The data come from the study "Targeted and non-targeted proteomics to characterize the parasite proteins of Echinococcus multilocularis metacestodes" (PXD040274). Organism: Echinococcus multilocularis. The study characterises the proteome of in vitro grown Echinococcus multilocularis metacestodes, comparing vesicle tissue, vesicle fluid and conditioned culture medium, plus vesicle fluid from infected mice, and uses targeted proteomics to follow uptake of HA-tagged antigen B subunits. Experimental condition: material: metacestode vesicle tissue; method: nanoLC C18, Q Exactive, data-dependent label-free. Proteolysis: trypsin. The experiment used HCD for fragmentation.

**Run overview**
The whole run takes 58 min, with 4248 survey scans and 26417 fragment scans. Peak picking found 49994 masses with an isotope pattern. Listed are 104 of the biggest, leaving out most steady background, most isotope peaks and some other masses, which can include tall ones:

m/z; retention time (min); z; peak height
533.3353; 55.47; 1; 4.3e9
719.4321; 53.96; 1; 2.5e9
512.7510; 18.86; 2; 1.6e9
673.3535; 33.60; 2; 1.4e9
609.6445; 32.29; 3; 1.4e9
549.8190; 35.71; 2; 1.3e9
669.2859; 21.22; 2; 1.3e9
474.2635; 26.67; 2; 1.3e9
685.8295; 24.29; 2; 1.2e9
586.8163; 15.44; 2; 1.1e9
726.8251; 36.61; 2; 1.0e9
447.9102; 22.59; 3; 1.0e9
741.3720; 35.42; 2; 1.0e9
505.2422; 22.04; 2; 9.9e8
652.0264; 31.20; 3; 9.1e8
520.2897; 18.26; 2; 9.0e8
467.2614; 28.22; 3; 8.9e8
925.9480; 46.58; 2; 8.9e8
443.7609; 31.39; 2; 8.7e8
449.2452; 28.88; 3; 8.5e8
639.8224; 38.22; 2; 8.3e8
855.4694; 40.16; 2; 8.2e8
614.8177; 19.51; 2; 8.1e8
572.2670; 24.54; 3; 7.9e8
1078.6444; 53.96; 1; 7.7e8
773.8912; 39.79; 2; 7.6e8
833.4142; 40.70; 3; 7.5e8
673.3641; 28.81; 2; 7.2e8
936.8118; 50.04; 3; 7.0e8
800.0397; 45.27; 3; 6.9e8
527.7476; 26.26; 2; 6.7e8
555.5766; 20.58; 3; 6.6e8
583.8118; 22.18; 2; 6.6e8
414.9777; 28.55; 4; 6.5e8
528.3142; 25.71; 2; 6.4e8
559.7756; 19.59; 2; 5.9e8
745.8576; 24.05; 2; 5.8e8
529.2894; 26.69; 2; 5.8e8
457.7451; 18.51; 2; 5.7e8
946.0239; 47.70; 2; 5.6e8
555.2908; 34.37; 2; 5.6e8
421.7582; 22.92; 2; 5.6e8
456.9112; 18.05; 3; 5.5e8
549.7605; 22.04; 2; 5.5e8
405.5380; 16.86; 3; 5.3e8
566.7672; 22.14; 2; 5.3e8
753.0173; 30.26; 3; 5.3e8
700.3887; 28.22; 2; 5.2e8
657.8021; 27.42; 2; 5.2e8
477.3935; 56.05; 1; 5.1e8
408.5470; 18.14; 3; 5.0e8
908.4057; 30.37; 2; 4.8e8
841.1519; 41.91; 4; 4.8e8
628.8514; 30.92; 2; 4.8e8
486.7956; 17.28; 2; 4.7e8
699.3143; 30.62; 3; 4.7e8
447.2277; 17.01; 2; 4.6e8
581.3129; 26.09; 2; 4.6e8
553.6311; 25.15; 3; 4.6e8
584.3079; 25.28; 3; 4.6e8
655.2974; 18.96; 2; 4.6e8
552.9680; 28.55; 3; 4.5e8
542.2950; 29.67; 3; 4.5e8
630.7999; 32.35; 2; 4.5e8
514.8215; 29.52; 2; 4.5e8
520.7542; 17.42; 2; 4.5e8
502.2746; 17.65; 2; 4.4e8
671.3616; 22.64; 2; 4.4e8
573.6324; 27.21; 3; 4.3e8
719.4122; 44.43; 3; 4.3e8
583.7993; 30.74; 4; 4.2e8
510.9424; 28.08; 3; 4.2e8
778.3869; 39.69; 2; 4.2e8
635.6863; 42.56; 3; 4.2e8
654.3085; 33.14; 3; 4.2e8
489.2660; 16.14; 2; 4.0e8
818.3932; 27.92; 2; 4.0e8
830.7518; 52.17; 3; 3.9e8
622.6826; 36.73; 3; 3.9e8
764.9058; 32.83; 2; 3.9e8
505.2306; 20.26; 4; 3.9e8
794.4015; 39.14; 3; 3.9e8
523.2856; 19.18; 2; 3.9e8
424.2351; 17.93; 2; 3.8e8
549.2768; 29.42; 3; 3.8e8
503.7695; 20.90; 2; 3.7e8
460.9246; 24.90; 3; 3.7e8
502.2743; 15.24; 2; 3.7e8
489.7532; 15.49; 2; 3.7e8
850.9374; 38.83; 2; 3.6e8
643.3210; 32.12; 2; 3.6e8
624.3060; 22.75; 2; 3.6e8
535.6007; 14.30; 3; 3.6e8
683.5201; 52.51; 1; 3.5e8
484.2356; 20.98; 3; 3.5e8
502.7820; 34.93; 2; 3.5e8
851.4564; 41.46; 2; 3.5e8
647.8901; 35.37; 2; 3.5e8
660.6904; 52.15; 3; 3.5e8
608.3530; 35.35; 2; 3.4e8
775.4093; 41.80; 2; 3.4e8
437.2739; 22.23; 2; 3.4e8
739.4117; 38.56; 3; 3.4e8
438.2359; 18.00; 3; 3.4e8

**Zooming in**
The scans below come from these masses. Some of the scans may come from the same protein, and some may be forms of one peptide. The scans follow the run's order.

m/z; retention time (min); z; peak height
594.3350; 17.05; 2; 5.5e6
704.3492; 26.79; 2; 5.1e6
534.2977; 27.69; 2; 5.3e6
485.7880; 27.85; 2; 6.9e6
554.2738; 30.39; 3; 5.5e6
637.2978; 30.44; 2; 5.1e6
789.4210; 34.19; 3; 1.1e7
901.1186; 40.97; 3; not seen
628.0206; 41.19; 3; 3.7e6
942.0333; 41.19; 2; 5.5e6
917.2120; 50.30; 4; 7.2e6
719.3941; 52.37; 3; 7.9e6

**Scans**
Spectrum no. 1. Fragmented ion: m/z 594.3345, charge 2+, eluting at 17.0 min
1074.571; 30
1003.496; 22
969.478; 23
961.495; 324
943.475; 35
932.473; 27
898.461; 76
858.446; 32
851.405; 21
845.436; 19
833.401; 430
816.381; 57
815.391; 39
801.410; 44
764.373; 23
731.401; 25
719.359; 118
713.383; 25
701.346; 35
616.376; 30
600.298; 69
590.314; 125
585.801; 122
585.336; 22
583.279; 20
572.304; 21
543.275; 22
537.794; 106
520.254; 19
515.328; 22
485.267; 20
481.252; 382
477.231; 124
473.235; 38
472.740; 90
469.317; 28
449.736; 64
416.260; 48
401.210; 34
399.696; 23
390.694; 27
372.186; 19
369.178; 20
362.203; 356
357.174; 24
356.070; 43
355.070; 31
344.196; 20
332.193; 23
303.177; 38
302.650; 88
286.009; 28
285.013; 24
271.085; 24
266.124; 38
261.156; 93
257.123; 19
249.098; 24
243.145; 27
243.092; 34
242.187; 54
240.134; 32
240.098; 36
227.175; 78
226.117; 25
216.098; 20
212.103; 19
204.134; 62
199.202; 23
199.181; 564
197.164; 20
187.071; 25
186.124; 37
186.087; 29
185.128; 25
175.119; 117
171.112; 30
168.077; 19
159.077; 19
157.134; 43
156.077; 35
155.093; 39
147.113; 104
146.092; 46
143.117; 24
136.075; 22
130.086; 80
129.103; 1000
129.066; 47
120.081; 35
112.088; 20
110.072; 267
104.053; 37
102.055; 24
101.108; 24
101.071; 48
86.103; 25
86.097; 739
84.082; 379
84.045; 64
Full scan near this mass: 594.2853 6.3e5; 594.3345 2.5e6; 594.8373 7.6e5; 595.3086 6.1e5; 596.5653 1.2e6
Best hit: IIKNELDTGGK, 99%
From: Acetyl-coenzyme A synthetase (EmuJ_000817300, A0A068YEE1)
Peaks accounted for:
| m/z | ion |
|---|---|
| 84.045 | imm(E-H2O) |
| 84.082 | imm(K-NH3) |
| 86.097 | imm(L/I) |
| 101.108 | imm(K) |
| 102.055 | imm(E) |
| 129.103 | y1-H2O |
| 130.086 | y1-NH3 |
| 147.113 | y1 |
| 159.077 | internal TG |
| 186.124 | y2-H2O |
| 199.181 | a2 |
| 204.134 | y2 |
| 216.098 | internal TGG |
| 227.175 | b2 |
| 242.187 | internal IK |
| 243.145 | y3-H2O |
| 261.156 | y3 |
| 344.196 | y4-H2O |
| 362.203 | y4 |
| 372.186 | internal KNE |
| 469.317 | b4 |
| 472.740 | y9-NH3^2 |
| 477.231 | y5 |
| 481.252 | y9^2 |
| 537.794 | y10^2 |
| 572.304 | y6-H2O |
| 585.336 | precursor-H2O^2 |
| 590.314 | y6 |
| 701.346 | y7-H2O |
| 719.359 | y7 |
| 815.391 | y8-H2O |
| 816.381 | y8-NH3 |
| 833.401 | y8 |
| 961.495 | y9 |
| 1074.571 | y10 |

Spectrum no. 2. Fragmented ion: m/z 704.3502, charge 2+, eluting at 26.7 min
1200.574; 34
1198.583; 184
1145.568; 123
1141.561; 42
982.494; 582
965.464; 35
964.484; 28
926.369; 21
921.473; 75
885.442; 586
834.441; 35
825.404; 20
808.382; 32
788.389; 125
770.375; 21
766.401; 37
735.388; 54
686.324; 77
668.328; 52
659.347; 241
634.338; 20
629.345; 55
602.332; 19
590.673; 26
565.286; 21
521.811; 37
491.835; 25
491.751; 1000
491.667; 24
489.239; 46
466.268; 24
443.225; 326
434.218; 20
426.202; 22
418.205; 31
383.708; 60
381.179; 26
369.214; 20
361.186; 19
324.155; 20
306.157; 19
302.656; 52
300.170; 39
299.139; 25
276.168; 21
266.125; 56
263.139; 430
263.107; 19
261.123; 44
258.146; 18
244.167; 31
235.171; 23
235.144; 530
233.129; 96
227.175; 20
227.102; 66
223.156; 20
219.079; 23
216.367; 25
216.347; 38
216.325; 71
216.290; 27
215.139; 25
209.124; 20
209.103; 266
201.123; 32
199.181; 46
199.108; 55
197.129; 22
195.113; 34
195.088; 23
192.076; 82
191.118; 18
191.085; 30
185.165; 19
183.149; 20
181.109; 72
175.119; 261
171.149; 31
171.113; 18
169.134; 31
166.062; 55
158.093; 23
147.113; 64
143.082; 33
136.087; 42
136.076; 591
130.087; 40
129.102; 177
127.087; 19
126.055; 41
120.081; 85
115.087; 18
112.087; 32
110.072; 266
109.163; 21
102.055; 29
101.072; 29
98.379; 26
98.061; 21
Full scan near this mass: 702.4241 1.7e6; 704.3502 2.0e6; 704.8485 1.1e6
Best hit: VYYPPEGLANER, 99%
From: Acetyl-coenzyme A synthetase (EmuJ_000817300, A0A068YEE1)
Peaks accounted for:
| m/z | ion |
|---|---|
| 102.055 | imm(E) |
| 112.087 | imm(R-NH3) |
| 136.076 | imm(Y) |
| 158.093 | y1-NH3 |
| 171.113 | internal GL |
| 175.119 | y1 |
| 195.113 | internal PP |
| 199.108 | internal PE-CO |
| 227.102 | internal PE |
| 233.129 | internal YP-CO |
| 235.144 | a2 |
| 261.123 | internal YP |
| 263.139 | b2 |
| 324.155 | internal PPE |
| 381.179 | internal PPEG |
| 418.205 | y3 |
| 426.202 | b3 |
| 434.218 | y8-H2O^2 |
| 443.225 | y8^2 |
| 489.239 | y4 |
| 491.751 | y9^2 |
| 659.347 | y6 |
| 770.375 | y7-H2O |
| 788.389 | y7 |
| 885.442 | y8 |
| 964.484 | y9-H2O |
| 965.464 | y9-NH3 |
| 982.494 | y9 |
| 1145.568 | y10 |

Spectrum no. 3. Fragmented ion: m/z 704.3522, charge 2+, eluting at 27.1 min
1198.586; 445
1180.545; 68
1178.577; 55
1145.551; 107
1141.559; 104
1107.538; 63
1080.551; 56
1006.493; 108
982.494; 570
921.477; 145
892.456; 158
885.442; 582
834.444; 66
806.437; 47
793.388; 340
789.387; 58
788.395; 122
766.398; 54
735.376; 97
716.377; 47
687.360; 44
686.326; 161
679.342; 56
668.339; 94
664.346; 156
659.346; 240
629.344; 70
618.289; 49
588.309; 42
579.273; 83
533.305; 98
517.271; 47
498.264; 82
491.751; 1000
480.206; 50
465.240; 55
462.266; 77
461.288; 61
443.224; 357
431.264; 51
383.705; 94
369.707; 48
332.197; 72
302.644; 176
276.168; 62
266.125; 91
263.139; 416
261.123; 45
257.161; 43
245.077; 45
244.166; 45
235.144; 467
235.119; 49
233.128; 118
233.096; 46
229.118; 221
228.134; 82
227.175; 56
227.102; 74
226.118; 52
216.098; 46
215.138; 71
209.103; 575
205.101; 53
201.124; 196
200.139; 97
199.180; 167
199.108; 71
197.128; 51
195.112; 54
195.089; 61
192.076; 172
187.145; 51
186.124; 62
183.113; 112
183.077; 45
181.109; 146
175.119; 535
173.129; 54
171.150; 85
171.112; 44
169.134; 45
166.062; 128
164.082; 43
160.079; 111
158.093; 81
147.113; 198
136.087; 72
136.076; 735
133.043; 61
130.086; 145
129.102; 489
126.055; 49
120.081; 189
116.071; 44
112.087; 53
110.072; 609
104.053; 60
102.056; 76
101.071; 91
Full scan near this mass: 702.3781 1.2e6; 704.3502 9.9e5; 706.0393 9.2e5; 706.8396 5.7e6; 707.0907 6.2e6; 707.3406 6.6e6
The same precursor as scan 2 and at about the same time. The peaks in common include that scan's y1, y6, y7, y8, y8^2, y9, y9^2 and y10.
Best hit: VYYPPEGLANER, 99%
From: Acetyl-coenzyme A synthetase (EmuJ_000817300, A0A068YEE1)
Peaks accounted for:
| m/z | ion |
|---|---|
| 102.056 | imm(E) |
| 112.087 | imm(R-NH3) |
| 136.076 | imm(Y) |
| 158.093 | y1-NH3 |
| 175.119 | y1 |
| 235.144 | a2 |
| 263.139 | b2 |
| 443.224 | y8^2 |
| 491.751 | y9^2 |
| 659.346 | y6 |
| 788.395 | y7 |
| 885.442 | y8 |
| 982.494 | y9 |
| 1145.551 | y10 |

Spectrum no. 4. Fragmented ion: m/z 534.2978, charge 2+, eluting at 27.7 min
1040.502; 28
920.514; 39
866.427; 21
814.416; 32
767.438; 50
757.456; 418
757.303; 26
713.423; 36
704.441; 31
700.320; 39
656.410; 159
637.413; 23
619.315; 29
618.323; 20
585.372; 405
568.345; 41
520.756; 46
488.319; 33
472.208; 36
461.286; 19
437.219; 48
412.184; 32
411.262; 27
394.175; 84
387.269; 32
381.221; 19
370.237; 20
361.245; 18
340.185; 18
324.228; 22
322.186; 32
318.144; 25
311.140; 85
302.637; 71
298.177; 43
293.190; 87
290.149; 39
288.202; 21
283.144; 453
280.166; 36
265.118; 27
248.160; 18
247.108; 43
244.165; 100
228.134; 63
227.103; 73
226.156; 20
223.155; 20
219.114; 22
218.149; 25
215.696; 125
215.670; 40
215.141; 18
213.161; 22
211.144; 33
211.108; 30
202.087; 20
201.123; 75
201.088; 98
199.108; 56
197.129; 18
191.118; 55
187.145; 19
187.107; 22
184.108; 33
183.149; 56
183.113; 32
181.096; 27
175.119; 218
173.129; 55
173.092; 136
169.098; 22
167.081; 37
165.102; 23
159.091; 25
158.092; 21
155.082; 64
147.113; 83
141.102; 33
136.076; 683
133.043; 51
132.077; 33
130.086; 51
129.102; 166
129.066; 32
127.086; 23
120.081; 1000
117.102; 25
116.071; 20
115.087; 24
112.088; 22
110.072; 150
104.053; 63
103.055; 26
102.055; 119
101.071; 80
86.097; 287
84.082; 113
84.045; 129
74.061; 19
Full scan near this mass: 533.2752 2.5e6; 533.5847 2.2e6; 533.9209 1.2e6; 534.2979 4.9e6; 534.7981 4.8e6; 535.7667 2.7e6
Best hit: FYTAPTVIR, 99%
From: Acetyl-coenzyme A synthetase (EmuJ_000817300, A0A068YEE1)
Peaks accounted for:
| m/z | ion |
|---|---|
| 74.061 | imm(T) |
| 86.097 | imm(L/I) |
| 112.088 | imm(R-NH3) |
| 120.081 | imm(F) |
| 136.076 | imm(Y) |
| 141.102 | internal AP-CO |
| 155.082 | internal TA-H2O |
| 158.092 | y1-NH3 |
| 169.098 | internal AP |
| 173.092 | internal TA |
| 173.129 | internal TV-CO |
| 175.119 | y1 |
| 181.096 | internal PT-H2O |
| 183.113 | internal TV-H2O |
| 199.108 | internal PT |
| 201.123 | internal TV |
| 213.161 | internal VI |
| 247.108 | internal YT-H2O |
| 265.118 | internal YT |
| 280.166 | internal PTV-H2O |
| 283.144 | a2 |
| 288.202 | y2 |
| 293.190 | y5^2 |
| 298.177 | internal PTV |
| 311.140 | b2 |
| 387.269 | y3 |
| 394.175 | b3-H2O |
| 411.262 | internal PTVI |
| 412.184 | b3 |
| 488.319 | y4 |
| 568.345 | y5-NH3 |
| 585.372 | y5 |
| 656.410 | y6 |
| 757.456 | y7 |
| 920.514 | y8 |

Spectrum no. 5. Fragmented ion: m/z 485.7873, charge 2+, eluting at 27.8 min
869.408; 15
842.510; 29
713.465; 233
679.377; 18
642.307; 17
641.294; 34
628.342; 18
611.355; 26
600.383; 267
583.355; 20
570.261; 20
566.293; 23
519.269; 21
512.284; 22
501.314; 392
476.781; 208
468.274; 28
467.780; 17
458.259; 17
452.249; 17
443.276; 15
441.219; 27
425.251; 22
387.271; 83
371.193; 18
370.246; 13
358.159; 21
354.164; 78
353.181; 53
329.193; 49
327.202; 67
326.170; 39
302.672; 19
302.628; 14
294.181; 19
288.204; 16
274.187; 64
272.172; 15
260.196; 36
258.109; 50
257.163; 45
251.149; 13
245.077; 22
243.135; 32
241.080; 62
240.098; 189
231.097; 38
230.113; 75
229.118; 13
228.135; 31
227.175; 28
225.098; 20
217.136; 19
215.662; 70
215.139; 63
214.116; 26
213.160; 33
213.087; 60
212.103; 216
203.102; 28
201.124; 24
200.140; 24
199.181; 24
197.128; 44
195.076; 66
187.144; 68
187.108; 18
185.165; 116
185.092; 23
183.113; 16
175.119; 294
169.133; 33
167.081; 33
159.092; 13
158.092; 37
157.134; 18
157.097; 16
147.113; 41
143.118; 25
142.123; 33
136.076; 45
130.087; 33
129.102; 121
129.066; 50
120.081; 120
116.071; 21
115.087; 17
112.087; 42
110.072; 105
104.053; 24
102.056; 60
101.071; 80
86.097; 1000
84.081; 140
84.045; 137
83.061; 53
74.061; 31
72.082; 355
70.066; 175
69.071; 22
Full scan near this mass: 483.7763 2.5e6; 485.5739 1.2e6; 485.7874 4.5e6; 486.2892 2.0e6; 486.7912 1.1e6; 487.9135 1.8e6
Best hit: QELVNLVR, 99%
From: Acetyl-coenzyme A synthetase (EmuJ_000817300, A0A068YEE1)
Peaks accounted for:
| m/z | ion |
|---|---|
| 72.082 | imm(V) |
| 84.045 | imm(E-H2O) |
| 86.097 | imm(L/I) |
| 101.071 | a1 |
| 102.056 | imm(E) |
| 112.087 | imm(R-NH3) |
| 158.092 | y1-NH3 |
| 175.119 | y1 |
| 185.165 | internal LV-CO |
| 200.140 | internal NL-CO |
| 213.160 | internal LV |
| 215.139 | internal EL-CO |
| 228.135 | internal NL |
| 230.113 | a2 |
| 240.098 | b2-H2O |
| 241.080 | b2-NH3 |
| 243.135 | internal EL |
| 257.163 | y2-NH3 |
| 258.109 | b2 |
| 274.187 | y2 |
| 327.202 | internal LVN |
| 353.181 | b3-H2O |
| 354.164 | b3-NH3 |
| 370.246 | y3-NH3 |
| 371.193 | b3 |
| 387.271 | y3 |
| 452.249 | b4-H2O |
| 476.781 | precursor-H2O^2 |
| 501.314 | y4 |
| 566.293 | b5-H2O |
| 583.355 | y5-NH3 |
| 600.383 | y5 |
| 679.377 | b6-H2O |
| 713.465 | y6 |
| 842.510 | y7 |

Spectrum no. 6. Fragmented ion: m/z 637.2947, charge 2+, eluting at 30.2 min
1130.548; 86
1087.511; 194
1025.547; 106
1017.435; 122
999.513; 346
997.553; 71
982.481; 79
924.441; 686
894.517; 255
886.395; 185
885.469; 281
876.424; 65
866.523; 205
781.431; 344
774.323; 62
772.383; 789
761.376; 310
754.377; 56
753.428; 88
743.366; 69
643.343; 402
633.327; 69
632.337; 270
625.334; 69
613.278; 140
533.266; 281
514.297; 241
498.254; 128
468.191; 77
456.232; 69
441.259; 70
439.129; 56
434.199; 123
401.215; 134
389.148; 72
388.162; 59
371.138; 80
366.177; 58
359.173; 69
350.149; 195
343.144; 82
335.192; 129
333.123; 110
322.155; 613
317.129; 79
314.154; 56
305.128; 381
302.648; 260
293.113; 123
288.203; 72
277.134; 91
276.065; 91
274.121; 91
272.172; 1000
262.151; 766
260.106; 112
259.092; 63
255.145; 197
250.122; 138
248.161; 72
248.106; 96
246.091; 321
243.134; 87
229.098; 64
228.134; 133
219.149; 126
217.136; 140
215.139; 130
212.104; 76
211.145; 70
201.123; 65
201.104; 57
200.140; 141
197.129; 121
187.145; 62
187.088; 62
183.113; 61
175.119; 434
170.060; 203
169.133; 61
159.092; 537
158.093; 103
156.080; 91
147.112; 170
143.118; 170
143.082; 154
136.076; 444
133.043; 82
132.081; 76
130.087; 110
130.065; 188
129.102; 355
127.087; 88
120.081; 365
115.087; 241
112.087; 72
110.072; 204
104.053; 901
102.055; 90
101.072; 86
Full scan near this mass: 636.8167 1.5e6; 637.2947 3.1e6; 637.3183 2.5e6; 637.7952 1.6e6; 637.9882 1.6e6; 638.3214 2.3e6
Best hit: WYYEVVGDSR, 99%
From: Acetyl-coenzyme A synthetase (EmuJ_000817300, A0A068YEE1)
Peaks accounted for:
| m/z | ion |
|---|---|
| 102.055 | imm(E) |
| 112.087 | imm(R-NH3) |
| 136.076 | imm(Y) |
| 158.093 | y1-NH3 |
| 159.092 | imm(W) |
| 175.119 | y1 |
| 262.151 | y2 |
| 322.155 | a2 |
| 350.149 | b2 |
| 434.199 | y4 |
| 533.266 | y5 |
| 632.337 | y6 |
| 743.366 | y7-H2O |
| 761.376 | y7 |
| 924.441 | y8 |
| 1087.511 | y9 |
Apparently also in the isolation window: AAMNLEEIEPR (2+), giving b2 143.082, y2 272.172, b3 274.121, b4 388.162, y3 401.215, y4 514.297, y5 643.343, y6 772.383, y7 885.469, y8 999.513, y9 1130.548

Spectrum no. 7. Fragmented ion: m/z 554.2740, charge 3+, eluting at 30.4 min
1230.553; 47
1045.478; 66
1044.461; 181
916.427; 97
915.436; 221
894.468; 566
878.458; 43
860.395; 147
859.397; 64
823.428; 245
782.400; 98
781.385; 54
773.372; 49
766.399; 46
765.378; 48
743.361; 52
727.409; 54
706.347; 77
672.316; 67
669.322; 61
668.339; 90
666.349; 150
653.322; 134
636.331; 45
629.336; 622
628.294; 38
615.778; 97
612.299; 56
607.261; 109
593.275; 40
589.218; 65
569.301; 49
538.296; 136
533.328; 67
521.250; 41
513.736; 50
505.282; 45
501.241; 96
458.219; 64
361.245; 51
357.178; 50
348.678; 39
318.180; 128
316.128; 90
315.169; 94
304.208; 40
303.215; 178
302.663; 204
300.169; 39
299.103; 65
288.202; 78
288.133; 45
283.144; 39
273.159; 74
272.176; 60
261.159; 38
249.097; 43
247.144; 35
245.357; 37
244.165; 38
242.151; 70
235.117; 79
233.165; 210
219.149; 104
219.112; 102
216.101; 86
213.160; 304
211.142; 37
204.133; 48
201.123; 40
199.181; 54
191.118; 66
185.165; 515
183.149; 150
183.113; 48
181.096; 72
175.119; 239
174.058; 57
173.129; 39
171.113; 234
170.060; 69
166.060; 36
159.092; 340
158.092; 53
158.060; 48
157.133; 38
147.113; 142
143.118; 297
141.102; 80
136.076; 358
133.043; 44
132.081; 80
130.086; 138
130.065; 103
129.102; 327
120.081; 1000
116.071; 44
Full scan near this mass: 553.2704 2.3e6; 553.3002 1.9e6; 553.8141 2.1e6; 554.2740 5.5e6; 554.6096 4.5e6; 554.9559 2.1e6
Best hit: VAFLWEGNDPNDRK, 99%
From: Acetyl-coenzyme A synthetase (EmuJ_000817300, A0A068YEE1)
Peaks accounted for:
| m/z | ion |
|---|---|
| 120.081 | imm(F) |
| 129.102 | y1-H2O |
| 130.086 | y1-NH3 |
| 143.118 | a2 |
| 147.113 | y1 |
| 159.092 | imm(W) |
| 171.113 | b2 |
| 300.169 | b3-H2O |
| 303.215 | y2 |
| 315.169 | y5^2 |
| 318.180 | b3 |
| 458.219 | y8^2 |
| 513.736 | y9-H2O^2 |
| 521.250 | y13^3 |
| 607.261 | y10-NH3^2 |
| 612.299 | y5-NH3 |
| 615.778 | y10^2 |
| 629.336 | y5 |
| 672.316 | y11^2 |
| 781.385 | y13^2 |
| 915.436 | y8 |
| 1044.461 | y9 |
| 1230.553 | y10 |

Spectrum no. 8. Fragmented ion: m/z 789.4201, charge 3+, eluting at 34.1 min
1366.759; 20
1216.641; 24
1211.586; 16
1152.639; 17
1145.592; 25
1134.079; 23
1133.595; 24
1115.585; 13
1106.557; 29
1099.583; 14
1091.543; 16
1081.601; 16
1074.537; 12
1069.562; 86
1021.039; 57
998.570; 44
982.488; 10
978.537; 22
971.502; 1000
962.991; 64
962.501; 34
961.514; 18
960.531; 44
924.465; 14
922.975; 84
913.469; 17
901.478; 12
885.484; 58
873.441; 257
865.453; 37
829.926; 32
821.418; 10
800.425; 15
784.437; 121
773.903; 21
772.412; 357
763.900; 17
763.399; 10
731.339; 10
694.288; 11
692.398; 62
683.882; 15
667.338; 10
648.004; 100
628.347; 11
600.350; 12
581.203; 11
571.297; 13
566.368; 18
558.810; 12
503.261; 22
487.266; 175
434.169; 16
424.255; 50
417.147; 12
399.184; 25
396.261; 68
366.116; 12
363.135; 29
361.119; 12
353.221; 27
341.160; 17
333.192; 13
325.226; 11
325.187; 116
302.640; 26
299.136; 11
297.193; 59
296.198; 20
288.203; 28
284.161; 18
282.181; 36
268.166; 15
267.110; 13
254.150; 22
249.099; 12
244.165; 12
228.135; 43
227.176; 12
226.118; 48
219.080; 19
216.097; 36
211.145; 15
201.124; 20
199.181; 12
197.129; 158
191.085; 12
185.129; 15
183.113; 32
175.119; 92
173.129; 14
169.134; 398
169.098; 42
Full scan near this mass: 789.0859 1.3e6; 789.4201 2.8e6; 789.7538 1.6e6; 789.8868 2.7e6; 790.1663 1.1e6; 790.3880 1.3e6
Best hit: VGAPVPVSDC[Carbamidomethyl]PGIRPVQNFSIR with an M+1 precursor, 99%
From: Acetyl-coenzyme A synthetase (EmuJ_000817300, A0A068YEE1)
Peaks accounted for:
| m/z | ion |
|---|---|
| 169.098 | internal AP |
| 169.134 | internal PV-CO |
| 173.129 | internal SI-CO |
| 175.119 | y1 |
| 183.113 | internal SI-H2O |
| 197.129 | internal PV |
| 201.124 | internal SI |
| 226.118 | internal GAP |
| 228.135 | b3 |
| 268.166 | internal APV |
| 284.161 | internal PVS |
| 288.203 | y2 |
| 296.198 | internal VPV |
| 297.193 | a4 |
| 325.187 | b4 |
| 396.261 | a5 |
| 424.255 | b5 |
| 683.882 | y12-NH3^2 |
| 692.398 | y12^2 |
| 763.900 | y13-NH3^2 |
| 772.412 | y13^2 |
| 821.418 | y14-NH3^2 |
| 829.926 | y14^2 |
| 865.453 | b17^2 |
| 873.441 | y15^2 |
| 913.469 | b18-H2O^2 |
| 922.975 | y16^2 |
| 960.531 | y8 |
| 962.501 | y17-H2O^2 |
| 962.991 | y17-NH3^2 |
| 971.502 | y17^2 |
| 1021.039 | y18^2 |
| 1069.562 | y19^2 |
| 1133.595 | y21^2 |
| 1366.759 | y12-NH3 |

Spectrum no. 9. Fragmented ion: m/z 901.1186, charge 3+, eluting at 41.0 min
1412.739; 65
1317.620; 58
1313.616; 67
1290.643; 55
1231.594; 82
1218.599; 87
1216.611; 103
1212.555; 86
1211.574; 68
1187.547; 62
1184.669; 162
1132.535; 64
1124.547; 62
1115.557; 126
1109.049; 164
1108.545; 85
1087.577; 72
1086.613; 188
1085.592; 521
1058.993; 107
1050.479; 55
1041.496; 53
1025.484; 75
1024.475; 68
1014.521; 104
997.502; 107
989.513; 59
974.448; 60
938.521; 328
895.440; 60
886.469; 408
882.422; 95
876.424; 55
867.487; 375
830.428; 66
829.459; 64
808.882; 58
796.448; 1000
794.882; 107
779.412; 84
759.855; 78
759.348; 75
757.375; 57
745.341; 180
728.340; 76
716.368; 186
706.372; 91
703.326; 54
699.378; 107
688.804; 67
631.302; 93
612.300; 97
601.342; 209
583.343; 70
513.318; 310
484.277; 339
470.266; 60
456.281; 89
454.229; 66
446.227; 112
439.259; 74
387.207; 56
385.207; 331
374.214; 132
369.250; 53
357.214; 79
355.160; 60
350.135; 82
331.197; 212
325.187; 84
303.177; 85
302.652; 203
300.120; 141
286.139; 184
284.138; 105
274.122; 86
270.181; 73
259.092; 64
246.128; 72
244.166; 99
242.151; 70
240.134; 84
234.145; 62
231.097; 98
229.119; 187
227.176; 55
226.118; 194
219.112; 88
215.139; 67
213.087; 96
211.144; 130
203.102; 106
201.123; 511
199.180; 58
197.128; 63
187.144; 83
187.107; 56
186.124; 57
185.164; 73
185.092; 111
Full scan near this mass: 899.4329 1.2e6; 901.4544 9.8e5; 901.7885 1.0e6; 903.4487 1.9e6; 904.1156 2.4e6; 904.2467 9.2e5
Best hit: DLSDDKRVEEGC[Carbamidomethyl]LVFAAPWPGIAR, 90%
From: Acetyl-coenzyme A synthetase (EmuJ_000817300, A0A068YEE1)
Peaks accounted for:
| m/z | ion |
|---|---|
| 201.123 | a2 |
| 229.119 | b2 |
| 240.134 | internal AAP |
| 242.151 | internal GIA |
| 387.207 | internal FAAP |
| 513.318 | y5 |
| 759.348 | b13^2 |
| 759.855 | b13^2+i |
| 779.412 | y7-NH3 |
| 796.448 | y7 |
| 808.882 | b14^2 |
| 867.487 | y8 |
| 882.422 | b15^2 |
| 895.440 | precursor-NH3^3 |
| 938.521 | y9 |
| 1014.521 | y18^2 |
| 1041.496 | b9-NH3 |
| 1085.592 | y10 |
| 1184.669 | y11 |
| 1187.547 | b10 |

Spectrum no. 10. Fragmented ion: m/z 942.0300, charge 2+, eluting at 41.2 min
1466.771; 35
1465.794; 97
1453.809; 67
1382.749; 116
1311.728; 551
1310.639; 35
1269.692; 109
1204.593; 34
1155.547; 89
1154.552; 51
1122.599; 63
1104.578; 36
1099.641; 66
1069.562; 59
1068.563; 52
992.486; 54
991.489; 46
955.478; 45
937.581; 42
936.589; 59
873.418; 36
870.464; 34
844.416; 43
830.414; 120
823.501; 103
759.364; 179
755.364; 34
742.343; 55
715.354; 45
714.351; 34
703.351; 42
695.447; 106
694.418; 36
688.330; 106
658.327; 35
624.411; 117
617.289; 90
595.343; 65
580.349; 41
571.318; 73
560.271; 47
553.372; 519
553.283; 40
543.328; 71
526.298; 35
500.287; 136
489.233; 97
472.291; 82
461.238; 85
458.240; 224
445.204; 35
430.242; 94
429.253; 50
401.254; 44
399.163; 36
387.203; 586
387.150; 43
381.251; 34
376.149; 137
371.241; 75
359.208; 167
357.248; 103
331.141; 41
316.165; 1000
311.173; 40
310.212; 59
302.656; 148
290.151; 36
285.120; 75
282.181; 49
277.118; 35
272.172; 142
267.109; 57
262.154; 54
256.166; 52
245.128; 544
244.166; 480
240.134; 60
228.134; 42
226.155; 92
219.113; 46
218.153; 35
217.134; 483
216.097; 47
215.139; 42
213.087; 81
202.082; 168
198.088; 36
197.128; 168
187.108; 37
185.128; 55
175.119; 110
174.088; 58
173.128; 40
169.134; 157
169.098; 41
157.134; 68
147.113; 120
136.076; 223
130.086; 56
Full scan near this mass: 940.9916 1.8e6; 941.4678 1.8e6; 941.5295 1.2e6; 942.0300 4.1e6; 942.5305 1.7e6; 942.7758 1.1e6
Best hit: IAPFAAPDYIQAAPVLPK with an M+1 precursor, 99%
From: Acetyl-coenzyme A synthetase (EmuJ_000817300, A0A068YEE1)
Peaks accounted for:
| m/z | ion |
|---|---|
| 130.086 | y1-NH3 |
| 136.076 | imm(Y) |
| 147.113 | y1 |
| 157.134 | a2 |
| 185.128 | b2 |
| 226.155 | y2-H2O |
| 240.134 | internal AAP |
| 244.166 | y2 |
| 282.181 | b3 |
| 290.151 | internal FAA |
| 310.212 | internal PVL |
| 316.165 | internal APF |
| 357.248 | y3 |
| 376.149 | internal PDY |
| 381.251 | internal APVL |
| 387.203 | internal APFA |
| 401.254 | a4 |
| 429.253 | b4 |
| 472.291 | a5 |
| 489.233 | internal PDYI |
| 500.287 | b5 |
| 543.328 | a6 |
| 553.372 | y5 |
| 571.318 | b6 |
| 617.289 | internal PDYIQ |
| 624.411 | y6 |
| 688.330 | internal PDYIQA |
| 695.447 | y7 |
| 823.501 | y8 |
| 936.589 | y9 |
| 1099.641 | y10 |
| 1311.728 | y12 |
| 1382.749 | y13 |
| 1453.809 | y14 |

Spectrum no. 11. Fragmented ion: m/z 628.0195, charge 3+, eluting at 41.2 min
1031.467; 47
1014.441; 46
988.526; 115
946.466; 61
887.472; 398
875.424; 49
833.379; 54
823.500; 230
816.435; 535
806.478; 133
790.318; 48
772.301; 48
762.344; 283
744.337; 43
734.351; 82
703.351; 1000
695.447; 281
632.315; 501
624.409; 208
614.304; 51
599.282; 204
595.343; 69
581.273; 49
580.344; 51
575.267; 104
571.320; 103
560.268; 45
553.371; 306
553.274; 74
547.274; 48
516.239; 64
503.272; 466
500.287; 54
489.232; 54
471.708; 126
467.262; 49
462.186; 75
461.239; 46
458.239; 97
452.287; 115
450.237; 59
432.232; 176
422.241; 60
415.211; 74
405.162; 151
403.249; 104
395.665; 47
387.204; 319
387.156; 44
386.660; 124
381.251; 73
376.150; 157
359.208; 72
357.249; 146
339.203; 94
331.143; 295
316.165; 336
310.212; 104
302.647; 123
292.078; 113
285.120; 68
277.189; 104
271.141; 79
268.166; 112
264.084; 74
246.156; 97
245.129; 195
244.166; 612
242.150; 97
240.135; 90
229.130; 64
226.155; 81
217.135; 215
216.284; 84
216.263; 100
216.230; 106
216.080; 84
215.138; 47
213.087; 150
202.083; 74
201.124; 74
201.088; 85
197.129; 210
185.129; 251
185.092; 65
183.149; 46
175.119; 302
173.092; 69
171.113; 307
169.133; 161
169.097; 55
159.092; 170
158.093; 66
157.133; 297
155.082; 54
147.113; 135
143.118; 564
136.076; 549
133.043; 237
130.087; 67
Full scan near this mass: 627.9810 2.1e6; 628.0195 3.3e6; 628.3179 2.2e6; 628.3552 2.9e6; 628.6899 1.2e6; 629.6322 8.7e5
Best hit: IAPFAAPDYIQAAPVLPK, 99%
From: Acetyl-coenzyme A synthetase (EmuJ_000817300, A0A068YEE1)
Peaks accounted for:
| m/z | ion |
|---|---|
| 130.087 | y1-NH3 |
| 136.076 | imm(Y) |
| 147.113 | y1 |
| 157.133 | a2 |
| 185.129 | b2 |
| 226.155 | y2-H2O |
| 240.135 | internal AAP |
| 244.166 | y2 |
| 268.166 | internal APV |
| 271.141 | internal QAA |
| 277.189 | y5^2 |
| 310.212 | internal PVL |
| 316.165 | internal APF |
| 339.203 | internal AAPV |
| 357.249 | y3 |
| 376.150 | internal PDY |
| 381.251 | internal APVL |
| 387.204 | internal APFA |
| 489.232 | internal PDYI |
| 500.287 | b5 |
| 553.371 | y5 |
| 571.320 | b6 |
| 599.282 | internal PFAAPD |
| 624.409 | y6 |
| 695.447 | y7 |
| 806.478 | y8-NH3 |
| 823.500 | y8 |
| 946.466 | b9 |

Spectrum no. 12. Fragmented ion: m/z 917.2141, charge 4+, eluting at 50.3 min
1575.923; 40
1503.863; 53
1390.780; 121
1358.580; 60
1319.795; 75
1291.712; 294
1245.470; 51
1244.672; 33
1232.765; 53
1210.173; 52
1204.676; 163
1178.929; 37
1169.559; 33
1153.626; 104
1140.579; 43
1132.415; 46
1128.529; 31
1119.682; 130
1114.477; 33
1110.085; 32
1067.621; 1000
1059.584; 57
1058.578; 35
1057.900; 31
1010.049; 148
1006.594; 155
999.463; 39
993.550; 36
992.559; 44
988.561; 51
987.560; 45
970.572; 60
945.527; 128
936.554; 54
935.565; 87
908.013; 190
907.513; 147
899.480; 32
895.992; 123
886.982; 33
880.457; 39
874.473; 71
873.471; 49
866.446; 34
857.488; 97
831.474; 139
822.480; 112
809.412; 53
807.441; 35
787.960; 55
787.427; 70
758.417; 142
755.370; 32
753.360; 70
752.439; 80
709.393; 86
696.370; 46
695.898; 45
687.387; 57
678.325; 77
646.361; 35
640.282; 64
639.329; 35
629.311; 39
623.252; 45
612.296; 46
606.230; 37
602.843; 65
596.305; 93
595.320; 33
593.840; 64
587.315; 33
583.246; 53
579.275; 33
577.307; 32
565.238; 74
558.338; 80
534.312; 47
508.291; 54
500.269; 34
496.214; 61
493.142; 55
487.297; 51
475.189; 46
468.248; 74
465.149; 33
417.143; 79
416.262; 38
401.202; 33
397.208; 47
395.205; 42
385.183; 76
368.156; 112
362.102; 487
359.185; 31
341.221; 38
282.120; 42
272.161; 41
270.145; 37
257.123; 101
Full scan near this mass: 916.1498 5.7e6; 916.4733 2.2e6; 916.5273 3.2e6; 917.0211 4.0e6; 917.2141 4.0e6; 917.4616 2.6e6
Best hit: MDDMLNMSGHLLSTVEVESALVSHPLVAEAAAVAR with an M+2 precursor, 99%
From: Acetyl-coenzyme A synthetase (EmuJ_000817300, A0A068YEE1)
Peaks accounted for:
| m/z | ion |
|---|---|
| 272.161 | internal SAL |
| 282.120 | internal SGH |
| 362.102 | b3 |
| 395.205 | internal SGHL |
| 401.202 | internal ESAL |
| 416.262 | y4 |
| 465.149 | a4 |
| 475.189 | internal DDML |
| 487.297 | y5 |
| 493.142 | b4 |
| 534.312 | y11^2 |
| 558.338 | y6 |
| 593.840 | y12-H2O^2 |
| 602.843 | y12^2 |
| 606.230 | b5 |
| 623.252 | b11^2 |
| 646.361 | y13^2 |
| 687.387 | y7 |
| 695.898 | y14^2 |
| 752.439 | y15^2 |
| 758.417 | y8 |
| 787.960 | y16^2 |
| 822.480 | y17-H2O^2 |
| 831.474 | y17^2 |
| 857.488 | y9 |
| 886.982 | y18-H2O^2 |
| 895.992 | y18^2 |
| 945.527 | y19^2 |
| 970.572 | y10 |
| 1010.049 | y20^2 |
| 1057.900 | y31^3 |
| 1059.584 | y21^2 |
| 1067.621 | y11 |
| 1128.529 | b21-H2O^2 |
| 1132.415 | b10 |
| 1153.626 | y23^2 |
| 1204.676 | y12 |
| 1210.173 | y24^2 |
| 1291.712 | y13 |
| 1358.580 | b12 |
| 1390.780 | y14 |
| 1503.863 | y15 |

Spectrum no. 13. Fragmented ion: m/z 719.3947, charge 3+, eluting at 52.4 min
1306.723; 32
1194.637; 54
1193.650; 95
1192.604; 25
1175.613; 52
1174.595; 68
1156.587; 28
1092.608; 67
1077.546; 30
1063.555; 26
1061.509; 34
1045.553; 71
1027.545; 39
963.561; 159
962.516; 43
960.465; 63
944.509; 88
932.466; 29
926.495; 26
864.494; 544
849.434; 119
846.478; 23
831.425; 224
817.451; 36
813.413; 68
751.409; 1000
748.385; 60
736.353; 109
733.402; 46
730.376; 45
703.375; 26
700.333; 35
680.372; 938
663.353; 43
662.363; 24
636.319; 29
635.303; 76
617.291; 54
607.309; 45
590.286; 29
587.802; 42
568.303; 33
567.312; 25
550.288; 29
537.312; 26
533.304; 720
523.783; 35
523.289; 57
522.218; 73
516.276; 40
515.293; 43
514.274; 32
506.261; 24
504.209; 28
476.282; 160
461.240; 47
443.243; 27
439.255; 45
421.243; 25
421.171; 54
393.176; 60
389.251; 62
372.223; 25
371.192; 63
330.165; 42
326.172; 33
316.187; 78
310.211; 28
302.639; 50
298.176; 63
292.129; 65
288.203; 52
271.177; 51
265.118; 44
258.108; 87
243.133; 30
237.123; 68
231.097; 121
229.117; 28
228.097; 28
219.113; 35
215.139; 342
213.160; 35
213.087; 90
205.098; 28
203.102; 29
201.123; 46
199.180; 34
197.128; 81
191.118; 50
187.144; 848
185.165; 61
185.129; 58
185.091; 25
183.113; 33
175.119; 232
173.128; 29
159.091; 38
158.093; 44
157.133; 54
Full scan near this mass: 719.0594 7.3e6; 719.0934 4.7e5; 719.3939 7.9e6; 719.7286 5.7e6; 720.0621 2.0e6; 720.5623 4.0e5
Best hit: TITYQELLTEVIAFGSTLR with an M+1 precursor, 99%
From: Acetyl-coenzyme A synthetase (EmuJ_000817300, A0A068YEE1)
Peaks accounted for:
| m/z | ion |
|---|---|
| 157.133 | internal IA-CO |
| 158.093 | y1-NH3 |
| 175.119 | y1 |
| 185.129 | internal IA |
| 185.165 | internal VI-CO |
| 187.144 | a2 |
| 191.118 | internal AF-CO |
| 197.128 | b2-H2O |
| 201.123 | internal EV-CO |
| 203.102 | internal TE-CO |
| 205.098 | internal FG |
| 213.087 | internal TE-H2O |
| 213.160 | internal VI |
| 215.139 | b2 |
| 219.113 | internal AF |
| 229.117 | internal EV |
| 231.097 | internal TE |
| 237.123 | internal TY-CO |
| 243.133 | internal EL |
| 258.108 | internal QE |
| 265.118 | internal TY |
| 271.177 | y2-NH3 |
| 288.203 | y2 |
| 292.129 | internal YQ |
| 298.176 | b3-H2O |
| 316.187 | b3 |
| 330.165 | internal TEV |
| 371.192 | internal QEL |
| 372.223 | y3-NH3 |
| 389.251 | y3 |
| 393.176 | internal TYQ |
| 421.171 | internal YQE |
| 461.240 | b4-H2O |
| 476.282 | y4 |
| 506.261 | internal ITYQ |
| 515.293 | y5-H2O |
| 516.276 | y5-NH3 |
| 522.218 | internal TYQE |
| 533.304 | y5 |
| 590.286 | b5-NH3 |
| 607.309 | b5 |
| 662.363 | y6-H2O |
| 663.353 | y6-NH3 |
| 680.372 | y6 |
| 733.402 | y7-H2O |
| 736.353 | b6 |
| 751.409 | y7 |
| 831.425 | b7-H2O |
| 846.478 | y8-H2O |
| 849.434 | b7 |
| 864.494 | y8 |
| 944.509 | b8-H2O |
| 962.516 | b8 |
| 963.561 | y9 |
| 1045.553 | b9-H2O |
| 1092.608 | y10 |
| 1174.595 | b10-H2O |
| 1192.604 | b10 |
| 1193.650 | y11 |
| 1306.723 | y12 |

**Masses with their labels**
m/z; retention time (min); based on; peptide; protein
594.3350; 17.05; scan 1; IIKNELDTGGK; Acetyl-coenzyme A synthetase (A0A068YEE1)
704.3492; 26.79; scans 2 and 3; VYYPPEGLANER; Acetyl-coenzyme A synthetase (A0A068YEE1)
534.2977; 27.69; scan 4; FYTAPTVIR; Acetyl-coenzyme A synthetase (A0A068YEE1)
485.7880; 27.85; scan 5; QELVNLVR; Acetyl-coenzyme A synthetase (A0A068YEE1)
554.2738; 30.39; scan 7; VAFLWEGNDPNDRK; Acetyl-coenzyme A synthetase (A0A068YEE1)
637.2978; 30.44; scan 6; WYYEVVGDSR; Acetyl-coenzyme A synthetase (A0A068YEE1)
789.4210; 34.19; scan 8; VGAPVPVSDC[Carbamidomethyl]PGIRPVQNFSIR with an M+1 precursor; Acetyl-coenzyme A synthetase (A0A068YEE1)
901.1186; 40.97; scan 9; DLSDDKRVEEGC[Carbamidomethyl]LVFAAPWPGIAR; Acetyl-coenzyme A synthetase (A0A068YEE1)
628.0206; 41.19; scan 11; IAPFAAPDYIQAAPVLPK; Acetyl-coenzyme A synthetase (A0A068YEE1)
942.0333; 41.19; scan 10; IAPFAAPDYIQAAPVLPK with an M+1 precursor; Acetyl-coenzyme A synthetase (A0A068YEE1)
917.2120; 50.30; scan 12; MDDMLNMSGHLLSTVEVESALVSHPLVAEAAAVAR with an M+2 precursor; Acetyl-coenzyme A synthetase (A0A068YEE1)
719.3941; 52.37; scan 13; TITYQELLTEVIAFGSTLR with an M+1 precursor; Acetyl-coenzyme A synthetase (A0A068YEE1)

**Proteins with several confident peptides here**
- Scans 1, 2, 3, 4, 5, 6, 7, 8, 9, 10, 11, 12 and 13: 11 peptides of Acetyl-coenzyme A synthetase (EmuJ_000817300, A0A068YEE1). These scans cover residues 6-17, 99-131, 237-258, 384-392, 427-436, 478-488, 494-517, 558-592, 621-628 and 631-648 of its 692 residues.